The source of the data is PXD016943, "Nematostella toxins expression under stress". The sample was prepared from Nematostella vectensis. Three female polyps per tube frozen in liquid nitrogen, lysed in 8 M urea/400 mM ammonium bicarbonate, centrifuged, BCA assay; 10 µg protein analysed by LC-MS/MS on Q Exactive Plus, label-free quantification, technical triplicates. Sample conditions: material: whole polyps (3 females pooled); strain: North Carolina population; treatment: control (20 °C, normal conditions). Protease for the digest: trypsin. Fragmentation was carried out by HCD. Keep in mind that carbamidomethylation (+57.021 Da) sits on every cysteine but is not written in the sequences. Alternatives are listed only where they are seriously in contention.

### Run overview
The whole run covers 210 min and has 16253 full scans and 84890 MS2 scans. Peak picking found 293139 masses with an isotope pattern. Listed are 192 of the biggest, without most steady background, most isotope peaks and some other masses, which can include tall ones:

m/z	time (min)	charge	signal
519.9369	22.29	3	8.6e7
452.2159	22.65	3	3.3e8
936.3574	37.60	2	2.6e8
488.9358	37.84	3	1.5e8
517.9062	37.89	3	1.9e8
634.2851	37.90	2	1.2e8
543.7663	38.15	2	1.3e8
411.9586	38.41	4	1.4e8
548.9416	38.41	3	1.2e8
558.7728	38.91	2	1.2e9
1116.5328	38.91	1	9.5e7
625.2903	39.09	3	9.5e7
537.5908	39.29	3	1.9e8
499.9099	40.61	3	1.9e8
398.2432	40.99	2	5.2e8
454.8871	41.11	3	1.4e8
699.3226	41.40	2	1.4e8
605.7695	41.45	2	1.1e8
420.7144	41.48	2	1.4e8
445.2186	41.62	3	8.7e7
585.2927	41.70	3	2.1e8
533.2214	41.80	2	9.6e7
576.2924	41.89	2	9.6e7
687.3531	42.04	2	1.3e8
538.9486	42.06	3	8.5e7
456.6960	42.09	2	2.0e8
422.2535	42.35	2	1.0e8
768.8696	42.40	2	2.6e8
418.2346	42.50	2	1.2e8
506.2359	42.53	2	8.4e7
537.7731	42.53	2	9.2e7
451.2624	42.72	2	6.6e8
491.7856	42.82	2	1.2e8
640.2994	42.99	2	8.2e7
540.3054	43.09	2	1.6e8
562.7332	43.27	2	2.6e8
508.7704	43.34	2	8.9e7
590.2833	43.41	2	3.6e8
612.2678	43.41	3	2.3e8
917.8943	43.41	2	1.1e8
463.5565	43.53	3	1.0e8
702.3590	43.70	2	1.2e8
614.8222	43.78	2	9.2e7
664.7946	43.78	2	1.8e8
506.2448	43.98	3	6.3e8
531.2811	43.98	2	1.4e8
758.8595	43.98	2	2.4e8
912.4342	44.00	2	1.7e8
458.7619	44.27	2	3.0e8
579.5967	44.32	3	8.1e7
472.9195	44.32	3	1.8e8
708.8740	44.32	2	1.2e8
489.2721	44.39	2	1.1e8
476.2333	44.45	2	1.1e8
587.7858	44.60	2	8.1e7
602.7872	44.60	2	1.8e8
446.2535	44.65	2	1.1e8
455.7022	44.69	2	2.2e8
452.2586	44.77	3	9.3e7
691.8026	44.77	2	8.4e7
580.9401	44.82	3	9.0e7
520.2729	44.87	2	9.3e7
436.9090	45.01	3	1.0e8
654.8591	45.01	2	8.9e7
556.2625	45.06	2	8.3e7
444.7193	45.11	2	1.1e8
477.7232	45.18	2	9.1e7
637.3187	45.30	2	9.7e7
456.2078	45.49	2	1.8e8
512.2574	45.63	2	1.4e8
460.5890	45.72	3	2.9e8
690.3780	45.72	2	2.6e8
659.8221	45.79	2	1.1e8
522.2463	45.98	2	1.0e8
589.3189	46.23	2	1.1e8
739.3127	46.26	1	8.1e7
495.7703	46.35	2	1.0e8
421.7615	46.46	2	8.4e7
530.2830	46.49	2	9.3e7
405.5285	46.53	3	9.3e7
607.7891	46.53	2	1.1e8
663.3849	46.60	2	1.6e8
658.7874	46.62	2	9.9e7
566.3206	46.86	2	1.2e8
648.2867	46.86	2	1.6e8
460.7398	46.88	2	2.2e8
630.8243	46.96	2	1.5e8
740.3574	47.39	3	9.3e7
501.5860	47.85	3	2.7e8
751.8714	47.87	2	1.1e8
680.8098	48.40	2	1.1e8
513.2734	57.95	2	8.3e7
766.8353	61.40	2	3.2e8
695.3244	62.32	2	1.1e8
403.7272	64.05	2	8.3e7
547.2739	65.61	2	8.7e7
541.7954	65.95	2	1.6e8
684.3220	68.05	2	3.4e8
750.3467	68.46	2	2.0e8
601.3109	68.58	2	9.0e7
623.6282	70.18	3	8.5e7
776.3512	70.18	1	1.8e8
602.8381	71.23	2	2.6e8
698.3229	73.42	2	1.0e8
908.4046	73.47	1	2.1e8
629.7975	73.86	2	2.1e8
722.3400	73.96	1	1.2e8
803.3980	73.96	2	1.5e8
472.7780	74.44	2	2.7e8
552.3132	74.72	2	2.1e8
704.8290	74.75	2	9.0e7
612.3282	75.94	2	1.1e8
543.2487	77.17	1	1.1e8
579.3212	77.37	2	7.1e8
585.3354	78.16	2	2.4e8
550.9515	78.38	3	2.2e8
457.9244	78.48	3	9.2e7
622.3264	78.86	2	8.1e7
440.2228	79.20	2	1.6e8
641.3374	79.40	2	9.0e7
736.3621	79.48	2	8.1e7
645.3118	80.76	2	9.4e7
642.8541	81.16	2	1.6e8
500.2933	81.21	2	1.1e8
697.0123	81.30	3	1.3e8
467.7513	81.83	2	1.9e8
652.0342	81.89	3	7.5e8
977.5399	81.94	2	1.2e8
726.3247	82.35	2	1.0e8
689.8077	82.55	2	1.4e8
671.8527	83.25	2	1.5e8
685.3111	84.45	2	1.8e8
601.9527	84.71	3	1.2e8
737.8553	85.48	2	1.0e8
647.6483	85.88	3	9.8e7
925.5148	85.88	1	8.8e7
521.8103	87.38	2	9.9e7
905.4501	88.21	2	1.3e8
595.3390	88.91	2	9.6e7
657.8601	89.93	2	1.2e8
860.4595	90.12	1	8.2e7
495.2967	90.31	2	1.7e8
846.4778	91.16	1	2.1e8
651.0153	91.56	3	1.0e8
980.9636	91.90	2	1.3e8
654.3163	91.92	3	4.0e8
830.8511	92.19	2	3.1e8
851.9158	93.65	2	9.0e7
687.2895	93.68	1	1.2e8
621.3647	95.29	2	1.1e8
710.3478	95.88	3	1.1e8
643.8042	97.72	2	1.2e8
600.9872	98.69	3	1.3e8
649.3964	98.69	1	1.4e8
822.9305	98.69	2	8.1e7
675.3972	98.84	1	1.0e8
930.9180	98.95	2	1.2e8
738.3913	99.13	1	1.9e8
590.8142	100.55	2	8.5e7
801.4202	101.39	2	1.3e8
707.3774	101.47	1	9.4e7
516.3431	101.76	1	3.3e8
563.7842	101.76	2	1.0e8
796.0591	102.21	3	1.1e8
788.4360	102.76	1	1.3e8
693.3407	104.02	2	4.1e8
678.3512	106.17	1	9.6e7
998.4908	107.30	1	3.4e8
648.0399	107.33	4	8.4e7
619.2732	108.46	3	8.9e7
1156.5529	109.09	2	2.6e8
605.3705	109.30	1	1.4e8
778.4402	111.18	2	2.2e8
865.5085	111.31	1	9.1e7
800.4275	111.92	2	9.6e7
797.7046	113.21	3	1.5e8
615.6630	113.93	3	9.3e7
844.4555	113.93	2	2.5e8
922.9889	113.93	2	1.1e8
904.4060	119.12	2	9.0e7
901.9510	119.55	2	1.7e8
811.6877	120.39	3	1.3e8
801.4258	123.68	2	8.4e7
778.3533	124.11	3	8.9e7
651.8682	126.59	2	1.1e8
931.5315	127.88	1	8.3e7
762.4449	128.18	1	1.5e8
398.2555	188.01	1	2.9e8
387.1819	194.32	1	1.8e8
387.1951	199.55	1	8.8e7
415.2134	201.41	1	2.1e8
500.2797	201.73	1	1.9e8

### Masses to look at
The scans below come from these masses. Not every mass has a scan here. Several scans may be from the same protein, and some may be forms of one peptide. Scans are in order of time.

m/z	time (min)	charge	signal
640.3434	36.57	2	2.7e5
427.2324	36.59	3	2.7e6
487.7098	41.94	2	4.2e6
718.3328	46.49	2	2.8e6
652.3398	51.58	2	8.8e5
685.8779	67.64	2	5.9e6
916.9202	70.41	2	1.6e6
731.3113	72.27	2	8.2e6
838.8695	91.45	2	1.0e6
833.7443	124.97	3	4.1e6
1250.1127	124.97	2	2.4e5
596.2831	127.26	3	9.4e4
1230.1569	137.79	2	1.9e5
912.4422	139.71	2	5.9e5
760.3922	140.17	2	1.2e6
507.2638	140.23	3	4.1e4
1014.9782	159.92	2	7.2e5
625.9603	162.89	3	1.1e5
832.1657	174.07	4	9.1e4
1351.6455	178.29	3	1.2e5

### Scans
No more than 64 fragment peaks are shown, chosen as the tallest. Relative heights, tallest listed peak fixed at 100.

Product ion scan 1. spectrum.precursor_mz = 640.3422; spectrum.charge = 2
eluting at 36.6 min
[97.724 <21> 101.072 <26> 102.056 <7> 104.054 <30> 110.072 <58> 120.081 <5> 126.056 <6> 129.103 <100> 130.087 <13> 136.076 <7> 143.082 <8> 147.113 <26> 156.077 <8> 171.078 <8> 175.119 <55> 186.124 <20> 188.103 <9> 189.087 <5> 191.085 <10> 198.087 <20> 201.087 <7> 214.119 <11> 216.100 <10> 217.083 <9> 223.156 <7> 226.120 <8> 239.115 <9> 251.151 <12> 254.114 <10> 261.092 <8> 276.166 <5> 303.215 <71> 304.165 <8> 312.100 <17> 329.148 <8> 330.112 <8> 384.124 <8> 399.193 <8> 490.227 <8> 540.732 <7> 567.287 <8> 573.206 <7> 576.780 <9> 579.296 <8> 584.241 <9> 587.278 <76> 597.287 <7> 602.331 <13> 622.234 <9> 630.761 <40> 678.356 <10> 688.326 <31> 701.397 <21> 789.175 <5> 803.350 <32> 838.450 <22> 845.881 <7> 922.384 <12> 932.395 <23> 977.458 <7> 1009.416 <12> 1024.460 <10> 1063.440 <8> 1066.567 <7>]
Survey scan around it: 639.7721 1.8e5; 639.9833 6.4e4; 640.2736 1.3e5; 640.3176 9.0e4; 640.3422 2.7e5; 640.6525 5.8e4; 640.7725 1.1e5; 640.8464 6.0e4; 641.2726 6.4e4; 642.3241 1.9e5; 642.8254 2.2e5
Assigned peaks: 175.119 -> y1; 303.215 -> y2; 602.331 -> y5; 701.397 -> y6; 838.450 -> y7; 1066.567 -> y9; 214.119 -> b2; 329.148 -> b3; 579.296 -> b5; 678.356 -> b6; 977.458 -> b9; 186.124 -> a2; 110.072 -> H immonium
Possible peptides:
1. NVDIHVSPDKR	0.90
Source protein: Peptidase M14 domain-containing protein (NEMVEDRAFT_v1g199717, A7RNH8)

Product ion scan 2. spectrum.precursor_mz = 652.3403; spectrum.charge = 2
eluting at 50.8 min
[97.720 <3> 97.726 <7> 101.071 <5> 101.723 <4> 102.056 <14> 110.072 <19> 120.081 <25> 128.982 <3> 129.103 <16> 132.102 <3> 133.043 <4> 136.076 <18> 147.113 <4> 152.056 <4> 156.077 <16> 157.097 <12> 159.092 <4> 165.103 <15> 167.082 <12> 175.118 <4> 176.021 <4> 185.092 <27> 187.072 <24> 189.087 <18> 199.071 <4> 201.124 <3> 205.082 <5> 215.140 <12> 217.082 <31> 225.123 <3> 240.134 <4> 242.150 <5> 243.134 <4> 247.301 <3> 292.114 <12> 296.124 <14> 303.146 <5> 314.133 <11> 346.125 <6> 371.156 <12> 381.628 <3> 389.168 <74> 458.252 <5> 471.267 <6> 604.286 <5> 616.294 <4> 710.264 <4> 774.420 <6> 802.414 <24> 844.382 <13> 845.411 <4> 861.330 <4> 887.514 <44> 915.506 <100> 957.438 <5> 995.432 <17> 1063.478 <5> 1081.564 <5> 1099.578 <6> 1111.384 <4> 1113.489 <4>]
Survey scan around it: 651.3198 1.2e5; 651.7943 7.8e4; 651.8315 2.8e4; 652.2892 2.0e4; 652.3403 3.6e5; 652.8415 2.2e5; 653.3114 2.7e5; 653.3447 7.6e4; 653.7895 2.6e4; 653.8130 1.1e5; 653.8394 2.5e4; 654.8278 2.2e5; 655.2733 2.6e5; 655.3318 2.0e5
Assigned peaks: none made
Possible peptides: no confident match

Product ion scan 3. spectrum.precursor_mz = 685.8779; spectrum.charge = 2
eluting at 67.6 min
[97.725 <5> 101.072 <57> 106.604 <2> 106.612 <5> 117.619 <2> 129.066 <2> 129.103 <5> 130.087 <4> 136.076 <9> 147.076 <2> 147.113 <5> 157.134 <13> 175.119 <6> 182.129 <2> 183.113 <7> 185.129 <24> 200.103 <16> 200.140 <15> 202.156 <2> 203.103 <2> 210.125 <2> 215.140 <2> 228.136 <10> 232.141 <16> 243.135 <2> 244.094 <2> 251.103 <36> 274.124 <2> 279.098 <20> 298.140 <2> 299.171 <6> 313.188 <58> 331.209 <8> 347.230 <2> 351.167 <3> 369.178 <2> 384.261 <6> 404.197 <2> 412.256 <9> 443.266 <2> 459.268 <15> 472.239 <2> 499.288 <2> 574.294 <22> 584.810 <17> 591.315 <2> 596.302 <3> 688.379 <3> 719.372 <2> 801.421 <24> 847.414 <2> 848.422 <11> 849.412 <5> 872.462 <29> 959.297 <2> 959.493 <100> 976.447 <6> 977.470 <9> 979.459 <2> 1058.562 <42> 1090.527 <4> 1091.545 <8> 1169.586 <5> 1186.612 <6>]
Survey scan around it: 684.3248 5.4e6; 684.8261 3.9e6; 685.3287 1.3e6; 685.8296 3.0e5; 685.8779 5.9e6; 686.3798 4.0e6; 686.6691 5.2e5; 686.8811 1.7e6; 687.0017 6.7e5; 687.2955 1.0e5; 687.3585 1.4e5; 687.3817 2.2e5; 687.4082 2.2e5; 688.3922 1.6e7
Assigned peaks: 175.119 -> y1; 232.141 -> y2; 331.209 -> y3; 459.268 -> y4; 574.294 -> y5; 801.421 -> y7; 872.462 -> y8; 959.493 -> y9; 1058.562 -> y10; 1186.612 -> y11; 185.129 -> b2; 313.188 -> b3; 412.256 -> b4; 499.288 -> b5; 1169.586 -> y11-NH3; 584.810 -> y11-H2O++; 157.134 -> a2; 384.261 -> a4; 200.103 -> internal-AQ; 200.140 -> internal-QV-CO; 228.136 -> internal-QV; 244.094 -> internal-DQ; 299.171 -> internal-AQV; 101.072 -> Q immonium
Possible peptides:
1. LAQVSANIDQVGR	0.99
Source protein: Uncharacterized protein (NEMVEDRAFT_v1g105798, A7S5Z1)

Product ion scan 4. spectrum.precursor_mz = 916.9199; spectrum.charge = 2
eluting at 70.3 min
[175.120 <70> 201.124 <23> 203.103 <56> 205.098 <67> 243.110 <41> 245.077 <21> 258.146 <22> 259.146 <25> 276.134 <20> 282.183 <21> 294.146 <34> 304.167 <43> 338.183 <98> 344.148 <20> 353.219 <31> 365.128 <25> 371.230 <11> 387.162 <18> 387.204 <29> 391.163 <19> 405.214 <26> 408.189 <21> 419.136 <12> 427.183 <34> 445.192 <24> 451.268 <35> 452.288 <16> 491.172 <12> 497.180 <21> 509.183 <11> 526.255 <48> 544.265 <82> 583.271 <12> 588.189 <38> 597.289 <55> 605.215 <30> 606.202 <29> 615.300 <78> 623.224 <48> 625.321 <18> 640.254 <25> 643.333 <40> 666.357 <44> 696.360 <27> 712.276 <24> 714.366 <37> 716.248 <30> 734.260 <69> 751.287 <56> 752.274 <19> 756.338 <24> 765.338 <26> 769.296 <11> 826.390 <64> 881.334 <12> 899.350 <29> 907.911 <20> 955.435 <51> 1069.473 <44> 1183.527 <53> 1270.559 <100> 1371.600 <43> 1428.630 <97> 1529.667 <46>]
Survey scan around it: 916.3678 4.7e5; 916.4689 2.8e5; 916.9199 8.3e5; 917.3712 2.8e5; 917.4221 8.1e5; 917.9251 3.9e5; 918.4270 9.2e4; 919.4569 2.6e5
Assigned peaks: 175.120 -> y1; 338.183 -> y2; 451.268 -> y3; 666.357 -> y5; 826.390 -> y6; 955.435 -> y7; 1069.473 -> y8; 1183.527 -> y9; 1270.559 -> y10; 1371.600 -> y11; 1428.630 -> y12; 1529.667 -> y13; 765.338 -> y13++; 205.098 -> b2; 304.167 -> b3; 405.214 -> b4; 756.338 -> y13-H2O++; 387.204 -> b4-H2O; 907.911 -> prec-H2O++; 201.124 -> internal-VT; 258.146 -> internal-GVT
Possible peptides:
1. FGVTGTSNNECSQIYR	0.99
Source protein: Peptidase M14 domain-containing protein (NEMVEDRAFT_v1g199717, A7RNH8)

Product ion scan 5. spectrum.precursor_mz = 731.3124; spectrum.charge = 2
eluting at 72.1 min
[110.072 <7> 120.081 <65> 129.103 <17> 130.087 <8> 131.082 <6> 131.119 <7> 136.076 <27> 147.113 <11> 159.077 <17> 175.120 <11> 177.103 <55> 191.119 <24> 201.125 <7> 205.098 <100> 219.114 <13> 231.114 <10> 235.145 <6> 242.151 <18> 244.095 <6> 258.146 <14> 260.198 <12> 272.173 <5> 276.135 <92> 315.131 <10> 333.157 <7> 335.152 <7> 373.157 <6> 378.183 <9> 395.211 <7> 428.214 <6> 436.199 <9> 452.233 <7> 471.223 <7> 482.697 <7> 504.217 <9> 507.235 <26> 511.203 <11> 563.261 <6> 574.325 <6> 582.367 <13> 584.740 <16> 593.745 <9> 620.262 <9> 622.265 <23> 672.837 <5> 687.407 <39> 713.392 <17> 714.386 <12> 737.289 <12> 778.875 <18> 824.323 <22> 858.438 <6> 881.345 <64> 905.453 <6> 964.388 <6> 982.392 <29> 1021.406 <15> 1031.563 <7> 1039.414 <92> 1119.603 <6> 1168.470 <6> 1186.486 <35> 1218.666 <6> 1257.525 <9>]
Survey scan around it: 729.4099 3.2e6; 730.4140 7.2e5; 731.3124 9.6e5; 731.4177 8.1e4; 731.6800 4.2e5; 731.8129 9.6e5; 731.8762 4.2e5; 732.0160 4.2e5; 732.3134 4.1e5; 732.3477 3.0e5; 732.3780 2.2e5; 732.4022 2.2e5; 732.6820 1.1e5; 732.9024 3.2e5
Assigned peaks: 175.120 -> y1; 335.152 -> y2; 436.199 -> y3; 507.235 -> y4; 622.265 -> y5; 737.289 -> y6; 824.323 -> y7; 881.345 -> y8; 982.392 -> y9; 1039.414 -> y10; 1186.486 -> y11; 593.745 -> y11++; 1257.525 -> y12; 205.098 -> b2; 276.135 -> b3; 964.388 -> y9-H2O; 482.697 -> y9-H2O++; 1021.406 -> y10-H2O; 511.203 -> y10-H2O++; 1168.470 -> y11-H2O; 584.740 -> y11-H2O++; 620.262 -> y12-H2O++; 563.261 -> b6-H2O; 177.103 -> a2; 131.082 -> internal-GT-CO; 159.077 -> internal-GT; 191.119 -> internal-FA-CO; 219.114 -> internal-FA; 120.081 -> F immonium
Possible peptides:
1. GFAFGTGSDDATCR	0.99
Source protein: Uncharacterized protein (NEMVEDRAFT_v1g105798, A7S5Z1)

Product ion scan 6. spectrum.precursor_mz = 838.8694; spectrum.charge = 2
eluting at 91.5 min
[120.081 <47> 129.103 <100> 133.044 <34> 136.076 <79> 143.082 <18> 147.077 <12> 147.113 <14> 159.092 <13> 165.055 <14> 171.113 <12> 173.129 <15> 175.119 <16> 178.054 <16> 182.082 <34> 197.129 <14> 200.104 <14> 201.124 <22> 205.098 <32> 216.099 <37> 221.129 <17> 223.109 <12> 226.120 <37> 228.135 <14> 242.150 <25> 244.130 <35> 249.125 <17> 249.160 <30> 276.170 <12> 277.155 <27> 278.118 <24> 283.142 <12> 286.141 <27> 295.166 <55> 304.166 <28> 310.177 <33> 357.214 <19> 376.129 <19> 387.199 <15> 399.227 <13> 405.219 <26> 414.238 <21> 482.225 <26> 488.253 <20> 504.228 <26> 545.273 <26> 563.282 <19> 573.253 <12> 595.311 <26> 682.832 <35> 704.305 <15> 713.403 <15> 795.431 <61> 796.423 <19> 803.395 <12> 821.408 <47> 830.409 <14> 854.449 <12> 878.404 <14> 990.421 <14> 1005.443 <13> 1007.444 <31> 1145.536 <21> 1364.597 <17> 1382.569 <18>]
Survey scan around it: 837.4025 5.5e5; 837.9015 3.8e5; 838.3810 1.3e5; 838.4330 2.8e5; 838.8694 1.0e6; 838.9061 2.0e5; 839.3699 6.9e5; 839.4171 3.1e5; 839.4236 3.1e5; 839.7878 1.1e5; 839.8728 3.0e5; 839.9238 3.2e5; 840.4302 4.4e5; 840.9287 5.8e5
Relative to scan 4, the neutral mass is about 156.10 Da lighter. Shared peaks include scan 4's b2, b3 and b4. Shifted by that mass: scan 4's y2 to 182.082 (y1 here), y3 to 295.166 (y2 here).
Assigned peaks: 182.082 -> y1; 295.166 -> y2; 205.098 -> b2; 304.166 -> b3; 405.219 -> b4; 563.282 -> b6; 878.404 -> b9; 1007.444 -> b10; 1382.569 -> b13; 277.155 -> y2-H2O; 387.199 -> b4-H2O; 545.273 -> b6-H2O; 990.421 -> b10-NH3; 276.170 -> a3; 376.129 -> internal-CSQ; 120.081 -> F immonium; 133.044 -> C(cam) immonium; 136.076 -> Y immonium
Possible peptides:
1. FGVTGTSNNECSQIY	0.99
Source protein: Peptidase M14 domain-containing protein (NEMVEDRAFT_v1g199717, A7RNH8)

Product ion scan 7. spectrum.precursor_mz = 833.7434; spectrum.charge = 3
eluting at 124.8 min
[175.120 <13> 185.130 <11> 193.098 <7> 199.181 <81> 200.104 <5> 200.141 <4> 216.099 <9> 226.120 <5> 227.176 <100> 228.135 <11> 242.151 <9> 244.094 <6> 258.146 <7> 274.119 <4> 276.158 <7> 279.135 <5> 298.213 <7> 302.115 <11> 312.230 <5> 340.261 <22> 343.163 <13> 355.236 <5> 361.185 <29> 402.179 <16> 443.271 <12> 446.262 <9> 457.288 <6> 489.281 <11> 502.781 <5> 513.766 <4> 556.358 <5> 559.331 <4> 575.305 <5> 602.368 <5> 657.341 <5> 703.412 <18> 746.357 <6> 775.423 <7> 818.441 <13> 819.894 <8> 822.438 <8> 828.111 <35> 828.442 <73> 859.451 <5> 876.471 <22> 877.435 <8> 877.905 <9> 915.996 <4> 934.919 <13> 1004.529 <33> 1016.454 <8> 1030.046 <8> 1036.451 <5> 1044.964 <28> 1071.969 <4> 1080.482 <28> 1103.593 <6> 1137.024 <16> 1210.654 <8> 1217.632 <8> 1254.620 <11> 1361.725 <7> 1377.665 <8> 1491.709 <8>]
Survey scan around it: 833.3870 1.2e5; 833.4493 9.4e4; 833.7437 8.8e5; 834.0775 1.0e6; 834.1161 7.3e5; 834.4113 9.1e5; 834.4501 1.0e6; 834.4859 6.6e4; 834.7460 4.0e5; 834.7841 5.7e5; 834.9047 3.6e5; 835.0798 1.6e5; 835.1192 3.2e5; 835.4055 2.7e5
Assigned peaks: 175.120 -> y1; 361.185 -> y3; 489.281 -> y4; 602.368 -> y5; 703.412 -> y6; 818.441 -> y7; 1004.529 -> y8; 1103.593 -> y9; 1217.632 -> y10; 1377.665 -> y11; 1491.709 -> y12; 746.357 -> y12++; 819.894 -> y13++; 934.919 -> y15++; 1016.454 -> y16++; 1044.964 -> y17++; 1080.482 -> y18++; 1137.024 -> y19++; 227.176 -> b2; 340.261 -> b3; 1036.451 -> y17-NH3++; 1071.969 -> y18-NH3++; 199.181 -> a2; 185.130 -> internal-LA; 242.151 -> internal-LAG; 274.119 -> internal-WD-CO; 298.213 -> internal-LLA; 302.115 -> internal-WD; 355.236 -> internal-LLAG
Possible peptides:
1. LLLAGYDDFNCNVWDTLKGER	0.99
Source protein: Uncharacterized protein (NEMVEDRAFT_v1g105798, A7S5Z1)

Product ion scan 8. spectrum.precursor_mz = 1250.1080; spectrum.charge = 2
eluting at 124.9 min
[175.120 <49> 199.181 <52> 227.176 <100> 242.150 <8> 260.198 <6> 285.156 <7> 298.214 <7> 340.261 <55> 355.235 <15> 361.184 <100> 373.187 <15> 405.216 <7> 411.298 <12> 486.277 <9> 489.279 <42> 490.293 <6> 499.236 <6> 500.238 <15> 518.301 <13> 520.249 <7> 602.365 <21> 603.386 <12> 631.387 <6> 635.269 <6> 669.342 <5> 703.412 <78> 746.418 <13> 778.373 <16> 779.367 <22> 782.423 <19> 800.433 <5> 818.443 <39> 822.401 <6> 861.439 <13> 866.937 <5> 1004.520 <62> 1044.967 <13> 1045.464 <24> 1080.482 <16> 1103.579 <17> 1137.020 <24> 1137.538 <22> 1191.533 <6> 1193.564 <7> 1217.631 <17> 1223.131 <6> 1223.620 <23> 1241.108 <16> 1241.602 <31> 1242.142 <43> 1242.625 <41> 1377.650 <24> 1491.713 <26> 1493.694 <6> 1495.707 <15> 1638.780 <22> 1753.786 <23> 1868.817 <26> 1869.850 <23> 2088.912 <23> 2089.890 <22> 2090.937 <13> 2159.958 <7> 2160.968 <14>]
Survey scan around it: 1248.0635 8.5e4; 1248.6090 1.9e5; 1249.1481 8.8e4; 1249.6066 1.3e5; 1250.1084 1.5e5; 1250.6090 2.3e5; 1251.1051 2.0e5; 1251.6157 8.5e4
Same neutral mass as scan 7, in a different charge state and at about the same time. Recurring here: scan 7's y8, y9, y10, y11, y12, y17++, y18++ and y19++.
Assigned peaks: 175.120 -> y1; 361.184 -> y3; 489.279 -> y4; 602.365 -> y5; 703.412 -> y6; 818.443 -> y7; 1004.520 -> y8; 1103.579 -> y9; 1217.631 -> y10; 1377.650 -> y11; 1491.713 -> y12; 1638.780 -> y13; 1753.786 -> y14; 1868.817 -> y15; 2088.912 -> y17; 1044.967 -> y17++; 2159.958 -> y18; 1080.482 -> y18++; 1137.020 -> y19++; 1193.564 -> y20++; 227.176 -> b2; 340.261 -> b3; 411.298 -> b4; 631.387 -> b6; 746.418 -> b7; 861.439 -> b8; 1495.707 -> b13; 800.433 -> y7-H2O; 199.181 -> a2; 603.386 -> a6; 1241.108 -> prec-H2O++; 1241.602 -> prec-NH3++; 242.150 -> internal-LAG; 298.214 -> internal-LLA; 355.235 -> internal-LLAG; 405.216 -> internal-LAGY; 1045.464 -> y17++ M+1; 2160.968 -> y18 M+1
Possible peptides:
1. LLLAGYDDFNCNVWDTLKGER	0.99
Source protein: Uncharacterized protein (NEMVEDRAFT_v1g105798, A7S5Z1)

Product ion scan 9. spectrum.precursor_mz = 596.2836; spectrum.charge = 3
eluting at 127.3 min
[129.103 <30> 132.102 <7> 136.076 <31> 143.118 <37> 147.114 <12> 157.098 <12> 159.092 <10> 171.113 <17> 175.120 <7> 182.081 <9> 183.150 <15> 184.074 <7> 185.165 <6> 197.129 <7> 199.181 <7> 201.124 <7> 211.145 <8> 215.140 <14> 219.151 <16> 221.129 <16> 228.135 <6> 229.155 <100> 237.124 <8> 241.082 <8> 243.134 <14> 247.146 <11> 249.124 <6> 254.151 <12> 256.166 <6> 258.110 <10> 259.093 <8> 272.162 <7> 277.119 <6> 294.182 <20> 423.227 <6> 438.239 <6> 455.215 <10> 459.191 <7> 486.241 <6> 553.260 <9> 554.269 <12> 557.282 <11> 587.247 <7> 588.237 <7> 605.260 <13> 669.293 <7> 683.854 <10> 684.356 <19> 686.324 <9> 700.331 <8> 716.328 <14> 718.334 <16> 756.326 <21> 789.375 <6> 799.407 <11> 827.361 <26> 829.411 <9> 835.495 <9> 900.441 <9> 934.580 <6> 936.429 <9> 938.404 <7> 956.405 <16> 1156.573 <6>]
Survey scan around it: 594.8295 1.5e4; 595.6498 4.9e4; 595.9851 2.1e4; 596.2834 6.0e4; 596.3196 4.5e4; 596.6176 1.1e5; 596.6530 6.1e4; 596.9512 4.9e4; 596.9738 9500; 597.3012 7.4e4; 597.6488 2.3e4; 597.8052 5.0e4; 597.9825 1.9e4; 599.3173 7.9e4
Assigned peaks: 147.114 -> y1; 294.182 -> y2; 423.227 -> y3; 554.269 -> y4; 669.293 -> y5; 756.326 -> y6; 827.361 -> y7; 956.405 -> y8; 605.260 -> b5; 718.334 -> b6; 129.103 -> y1-H2O; 938.404 -> y8-H2O; 459.191 -> b4-NH3; 587.247 -> b5-H2O; 588.237 -> b5-NH3; 700.331 -> b6-H2O
Possible peptides:
1. QAFEELLEASDMEFK	0.99
Source protein: Peptidase M14 domain-containing protein (NEMVEDRAFT_v1g199717, A7RNH8)

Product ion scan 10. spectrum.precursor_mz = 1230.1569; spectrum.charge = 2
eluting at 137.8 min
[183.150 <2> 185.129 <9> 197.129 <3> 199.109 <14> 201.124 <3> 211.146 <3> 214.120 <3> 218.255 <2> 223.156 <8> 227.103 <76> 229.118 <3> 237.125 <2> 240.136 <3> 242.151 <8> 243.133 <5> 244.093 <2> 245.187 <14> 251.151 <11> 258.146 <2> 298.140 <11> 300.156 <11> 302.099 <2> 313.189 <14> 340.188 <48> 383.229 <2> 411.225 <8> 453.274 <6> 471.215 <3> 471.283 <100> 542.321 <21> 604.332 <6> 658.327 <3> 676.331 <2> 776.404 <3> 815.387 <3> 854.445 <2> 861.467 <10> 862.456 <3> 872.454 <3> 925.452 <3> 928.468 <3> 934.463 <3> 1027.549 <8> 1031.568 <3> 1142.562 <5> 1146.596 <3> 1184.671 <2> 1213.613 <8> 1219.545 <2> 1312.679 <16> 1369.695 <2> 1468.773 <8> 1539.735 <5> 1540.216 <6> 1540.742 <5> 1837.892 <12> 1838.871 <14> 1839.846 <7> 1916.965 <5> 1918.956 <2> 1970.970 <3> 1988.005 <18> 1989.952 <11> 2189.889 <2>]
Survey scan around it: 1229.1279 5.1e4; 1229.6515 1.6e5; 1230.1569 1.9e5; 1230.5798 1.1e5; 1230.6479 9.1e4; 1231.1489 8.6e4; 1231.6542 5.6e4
Assigned peaks: none made
Possible peptides: no peptide assigned

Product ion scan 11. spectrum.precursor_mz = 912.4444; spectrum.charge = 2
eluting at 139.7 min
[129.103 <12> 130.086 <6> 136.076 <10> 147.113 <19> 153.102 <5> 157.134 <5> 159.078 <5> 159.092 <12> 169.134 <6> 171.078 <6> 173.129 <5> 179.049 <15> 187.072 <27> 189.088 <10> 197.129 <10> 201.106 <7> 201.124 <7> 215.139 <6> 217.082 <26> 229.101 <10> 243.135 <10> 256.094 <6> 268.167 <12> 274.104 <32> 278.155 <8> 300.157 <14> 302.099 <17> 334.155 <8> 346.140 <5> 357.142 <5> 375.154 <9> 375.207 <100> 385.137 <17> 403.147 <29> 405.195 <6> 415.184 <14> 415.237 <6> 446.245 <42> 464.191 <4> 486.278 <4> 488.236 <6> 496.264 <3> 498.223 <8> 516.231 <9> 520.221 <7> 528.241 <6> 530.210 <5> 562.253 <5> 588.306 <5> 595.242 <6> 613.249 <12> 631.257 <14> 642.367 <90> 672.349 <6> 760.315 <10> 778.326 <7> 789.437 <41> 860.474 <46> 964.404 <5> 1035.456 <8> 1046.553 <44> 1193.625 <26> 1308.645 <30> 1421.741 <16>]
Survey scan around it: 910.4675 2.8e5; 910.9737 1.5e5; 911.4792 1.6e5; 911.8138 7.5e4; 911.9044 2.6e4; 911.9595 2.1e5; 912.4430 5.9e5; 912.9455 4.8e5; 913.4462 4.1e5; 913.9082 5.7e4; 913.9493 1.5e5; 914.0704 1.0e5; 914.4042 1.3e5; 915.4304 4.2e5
Assigned peaks: 147.113 -> y1; 278.155 -> y2; 375.207 -> y3; 446.245 -> y4; 642.367 -> y6; 789.437 -> y7; 860.474 -> y8; 1046.553 -> y9; 1193.625 -> y10; 1308.645 -> y11; 1421.741 -> y12; 217.082 -> b2; 274.104 -> b3; 403.147 -> b4; 516.231 -> b5; 631.257 -> b6; 778.326 -> b7; 964.404 -> b8; 129.103 -> y1-H2O; 130.086 -> y1-NH3; 256.094 -> b3-H2O; 385.137 -> b4-H2O; 498.223 -> b5-H2O; 613.249 -> b6-H2O; 760.315 -> b7-H2O; 189.088 -> a2; 375.154 -> a4; 488.236 -> a5; 159.078 -> internal-GE-CO; 169.134 -> internal-PV-CO; 187.072 -> internal-GE; 197.129 -> internal-PV; 201.106 -> internal-PM-CO; 215.139 -> internal-EL-CO; 229.101 -> internal-PM; 243.135 -> internal-EL; 268.167 -> internal-PVA; 300.157 -> internal-GEL; 302.099 -> internal-DGE; 334.155 -> internal-FW; 405.195 -> internal-FWA; 415.184 -> internal-DGEL; 415.237 -> internal-AFPV; 496.264 -> internal-PVAPM; 520.221 -> internal-DFWA; 159.092 -> W immonium
Possible peptides:
1. TDGELDFWAFPVAPMK	0.99
Source protein: Peptidase M14 domain-containing protein (NEMVEDRAFT_v1g199717, A7RNH8)

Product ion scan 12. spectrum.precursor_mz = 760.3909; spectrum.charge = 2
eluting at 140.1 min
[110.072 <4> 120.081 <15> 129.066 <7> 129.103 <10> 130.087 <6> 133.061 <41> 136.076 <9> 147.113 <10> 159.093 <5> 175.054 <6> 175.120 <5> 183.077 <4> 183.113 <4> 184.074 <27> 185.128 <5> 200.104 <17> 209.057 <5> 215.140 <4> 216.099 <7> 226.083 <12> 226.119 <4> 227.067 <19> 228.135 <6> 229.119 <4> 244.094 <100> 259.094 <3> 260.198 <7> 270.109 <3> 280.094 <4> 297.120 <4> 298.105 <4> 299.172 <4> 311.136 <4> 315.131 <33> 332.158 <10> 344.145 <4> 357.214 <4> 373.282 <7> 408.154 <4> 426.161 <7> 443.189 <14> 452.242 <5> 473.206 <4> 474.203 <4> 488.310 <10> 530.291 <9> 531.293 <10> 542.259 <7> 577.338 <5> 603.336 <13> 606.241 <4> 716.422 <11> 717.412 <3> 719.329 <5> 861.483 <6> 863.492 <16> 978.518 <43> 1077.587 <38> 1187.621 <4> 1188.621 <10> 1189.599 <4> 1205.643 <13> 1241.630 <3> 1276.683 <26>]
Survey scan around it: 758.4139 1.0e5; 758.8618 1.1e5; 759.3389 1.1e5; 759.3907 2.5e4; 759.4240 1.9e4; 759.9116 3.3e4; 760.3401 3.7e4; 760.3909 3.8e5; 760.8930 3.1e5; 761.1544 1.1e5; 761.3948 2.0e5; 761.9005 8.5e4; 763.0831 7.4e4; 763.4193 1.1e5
Assigned peaks: 147.113 -> y1; 260.198 -> y2; 373.282 -> y3; 488.310 -> y4; 603.336 -> y5; 716.422 -> y6; 863.492 -> y7; 978.518 -> y8; 1077.587 -> y9; 1205.643 -> y10; 1276.683 -> y11; 244.094 -> b2; 315.131 -> b3; 443.189 -> b4; 542.259 -> b5; 129.103 -> y1-H2O; 130.087 -> y1-NH3; 530.291 -> y9-H2O++; 1188.621 -> y10-NH3; 226.083 -> b2-H2O; 227.067 -> b2-NH3; 297.120 -> b3-H2O; 298.105 -> b3-NH3; 426.161 -> b4-NH3; 216.099 -> a2; 200.104 -> internal-QA; 228.135 -> internal-QV; 229.119 -> internal-LD; 299.172 -> internal-AQV; 344.145 -> internal-LDD; 120.081 -> F immonium
Possible peptides:
1. DQAQVDFLDDLLK	0.99
Source protein: Peptidase M14 domain-containing protein (NEMVEDRAFT_v1g199717, A7RNH8)

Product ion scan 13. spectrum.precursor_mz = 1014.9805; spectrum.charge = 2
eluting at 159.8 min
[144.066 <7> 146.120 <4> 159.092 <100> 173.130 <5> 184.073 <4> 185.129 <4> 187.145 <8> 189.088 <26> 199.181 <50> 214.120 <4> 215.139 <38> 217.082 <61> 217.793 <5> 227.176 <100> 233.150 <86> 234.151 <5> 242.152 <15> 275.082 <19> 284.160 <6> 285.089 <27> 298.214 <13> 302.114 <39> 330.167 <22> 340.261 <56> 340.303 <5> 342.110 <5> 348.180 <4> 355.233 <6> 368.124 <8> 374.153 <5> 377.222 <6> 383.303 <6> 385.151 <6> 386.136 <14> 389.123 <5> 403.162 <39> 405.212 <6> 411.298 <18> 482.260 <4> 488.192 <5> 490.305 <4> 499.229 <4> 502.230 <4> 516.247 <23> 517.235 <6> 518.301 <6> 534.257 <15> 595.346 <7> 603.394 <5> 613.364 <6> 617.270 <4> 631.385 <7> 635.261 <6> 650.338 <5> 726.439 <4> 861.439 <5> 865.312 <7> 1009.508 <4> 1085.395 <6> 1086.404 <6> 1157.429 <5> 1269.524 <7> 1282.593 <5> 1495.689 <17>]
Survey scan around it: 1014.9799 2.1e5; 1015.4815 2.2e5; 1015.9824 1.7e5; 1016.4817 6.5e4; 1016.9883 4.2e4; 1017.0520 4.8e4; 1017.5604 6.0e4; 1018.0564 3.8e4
Against scan 8, the neutral mass is about 470.25 Da lighter. Recurring here: scan 8's b2, b3, b4, b6, b8 and b13. Shifted by that mass: that scan's y6 to 233.150 (y2 here), y7 to 348.180 (y3 here), y8 to 534.257 (y4 here).
Assigned peaks: 233.150 -> y2; 348.180 -> y3; 534.257 -> y4; 227.176 -> b2; 340.261 -> b3; 411.298 -> b4; 631.385 -> b6; 861.439 -> b8; 1282.593 -> b11; 1495.689 -> b13; 215.139 -> y2-H2O; 330.167 -> y3-H2O; 516.247 -> y4-H2O; 199.181 -> a2; 383.303 -> a4; 603.394 -> a6; 185.129 -> internal-LA; 189.088 -> internal-DT-CO; 214.120 -> internal-NV; 217.082 -> internal-DT; 242.152 -> internal-LAG; 275.082 -> internal-NC; 298.214 -> internal-LLA; 302.114 -> internal-WD; 355.233 -> internal-LLAG; 374.153 -> internal-CNV; 385.151 -> internal-WDT-H2O; 389.123 -> internal-NCN; 403.162 -> internal-WDT; 405.212 -> internal-LAGY; 488.192 -> internal-NCNV; 502.230 -> internal-VWDT; 159.092 -> W immonium
Possible peptides:
1. LLLAGYDDFNCNVWDTL	0.99
Source protein: Uncharacterized protein (NEMVEDRAFT_v1g105798, A7S5Z1)

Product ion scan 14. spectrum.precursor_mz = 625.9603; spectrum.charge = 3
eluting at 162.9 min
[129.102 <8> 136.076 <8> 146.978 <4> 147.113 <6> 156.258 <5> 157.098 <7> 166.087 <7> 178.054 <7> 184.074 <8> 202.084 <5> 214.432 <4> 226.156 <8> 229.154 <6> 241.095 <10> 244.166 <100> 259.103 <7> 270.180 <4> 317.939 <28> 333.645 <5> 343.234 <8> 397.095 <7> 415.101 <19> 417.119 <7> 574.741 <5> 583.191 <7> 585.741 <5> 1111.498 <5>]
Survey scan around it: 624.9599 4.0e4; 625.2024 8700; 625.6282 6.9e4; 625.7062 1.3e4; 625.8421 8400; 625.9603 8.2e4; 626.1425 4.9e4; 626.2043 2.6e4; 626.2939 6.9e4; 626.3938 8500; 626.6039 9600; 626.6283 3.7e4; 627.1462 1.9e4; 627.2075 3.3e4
Assigned peaks: none made
Possible peptides: unknown

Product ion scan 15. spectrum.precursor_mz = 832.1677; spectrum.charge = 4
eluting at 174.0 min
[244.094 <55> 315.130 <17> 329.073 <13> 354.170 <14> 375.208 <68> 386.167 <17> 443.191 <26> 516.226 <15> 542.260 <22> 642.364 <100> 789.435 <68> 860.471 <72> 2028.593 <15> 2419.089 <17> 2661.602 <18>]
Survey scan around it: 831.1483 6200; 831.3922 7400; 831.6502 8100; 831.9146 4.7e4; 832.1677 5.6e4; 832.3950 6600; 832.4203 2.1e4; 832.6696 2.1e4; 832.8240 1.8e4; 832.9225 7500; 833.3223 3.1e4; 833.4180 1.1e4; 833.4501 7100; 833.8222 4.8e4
Assigned peaks: 375.208 -> y3; 642.364 -> y6; 789.435 -> y7; 860.471 -> y8; 244.094 -> b2; 315.130 -> b3; 443.191 -> b4; 542.260 -> b5
Possible peptides:
1. DQAQVDFLDDLLKTDGELDFWAFPVAPMK as its M+1 isotope	0.90
Source protein: Peptidase M14 domain-containing protein (NEMVEDRAFT_v1g199717, A7RNH8)

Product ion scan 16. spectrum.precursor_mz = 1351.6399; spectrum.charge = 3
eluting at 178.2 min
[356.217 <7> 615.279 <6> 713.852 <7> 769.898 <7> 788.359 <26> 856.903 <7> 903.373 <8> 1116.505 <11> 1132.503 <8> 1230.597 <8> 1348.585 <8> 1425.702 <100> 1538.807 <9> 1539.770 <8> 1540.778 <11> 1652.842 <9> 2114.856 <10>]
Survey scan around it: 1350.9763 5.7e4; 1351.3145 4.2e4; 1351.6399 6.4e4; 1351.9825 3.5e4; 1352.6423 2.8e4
Assigned peaks: 788.359 -> y6; 903.373 -> y7; 1116.505 -> y9; 1425.702 -> y12; 1538.807 -> y13; 769.898 -> y13++; 356.217 -> b3; 1132.503 -> b11; 1348.585 -> b13; 2114.856 -> b19
Possible peptides:
1. ILETGDSDSDVTDMLDN(deam)YEWVILPVLNVDGYEYTR as its M+2 isotope	0.70
2. ILETGDSDSDVTDMLDNYEWVILPVLNVDGYEYTR as its M+3 isotope	0.15
The extra dalton could be deamidation or an isotope peak.
Source protein: Peptidase M14 domain-containing protein (NEMVEDRAFT_v1g199717, A7RNH8)

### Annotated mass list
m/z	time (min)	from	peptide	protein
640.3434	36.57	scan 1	NVDIHVSPDKR	Peptidase M14 domain-containing protein (A7RNH8)
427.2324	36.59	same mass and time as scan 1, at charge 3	NVDIHVSPDKR	Peptidase M14 domain-containing protein (A7RNH8)
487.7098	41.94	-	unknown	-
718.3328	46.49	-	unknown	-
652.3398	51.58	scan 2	unknown	-
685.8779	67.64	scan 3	LAQVSANIDQVGR	Uncharacterized protein (A7S5Z1)
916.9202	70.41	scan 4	FGVTGTSNNECSQIYR	Peptidase M14 domain-containing protein (A7RNH8)
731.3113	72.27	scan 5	GFAFGTGSDDATCR	Uncharacterized protein (A7S5Z1)
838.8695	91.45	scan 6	FGVTGTSNNECSQIY	Peptidase M14 domain-containing protein (A7RNH8)
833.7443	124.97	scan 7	LLLAGYDDFNCNVWDTLKGER	Uncharacterized protein (A7S5Z1)
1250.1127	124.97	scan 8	LLLAGYDDFNCNVWDTLKGER	Uncharacterized protein (A7S5Z1)
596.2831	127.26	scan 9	QAFEELLEASDMEFK	Peptidase M14 domain-containing protein (A7RNH8)
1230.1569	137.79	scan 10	unknown	-
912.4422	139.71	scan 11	TDGELDFWAFPVAPMK	Peptidase M14 domain-containing protein (A7RNH8)
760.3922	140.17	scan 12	DQAQVDFLDDLLK	Peptidase M14 domain-containing protein (A7RNH8)
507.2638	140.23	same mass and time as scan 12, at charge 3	DQAQVDFLDDLLK	Peptidase M14 domain-containing protein (A7RNH8)
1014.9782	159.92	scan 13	LLLAGYDDFNCNVWDTL	Uncharacterized protein (A7S5Z1)
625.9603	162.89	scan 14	unknown	-
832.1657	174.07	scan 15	DQAQVDFLDDLLKTDGELDFWAFPVAPMK as its M+1 isotope	Peptidase M14 domain-containing protein (A7RNH8)
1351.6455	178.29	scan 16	ILETGDSDSDVTDMLDN(deam)YEWVILPVLNVDGYEYTR as its M+2 isotope (uncertain)	Peptidase M14 domain-containing protein (A7RNH8)

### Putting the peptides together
- Scans 1, 4, 6, 9, 11, 12, 15 and 16: 8 peptides of Peptidase M14 domain-containing protein (NEMVEDRAFT_v1g199717, A7RNH8). These scans cover residues 34-88, 154-188 and 217-232 of its 373 residues.
- Scans 3, 5, 7, 8 and 13: 4 peptides of Uncharacterized protein (NEMVEDRAFT_v1g105798, A7S5Z1). These scans cover residues 30-42, 238-251 and 284-304 of its 340 residues.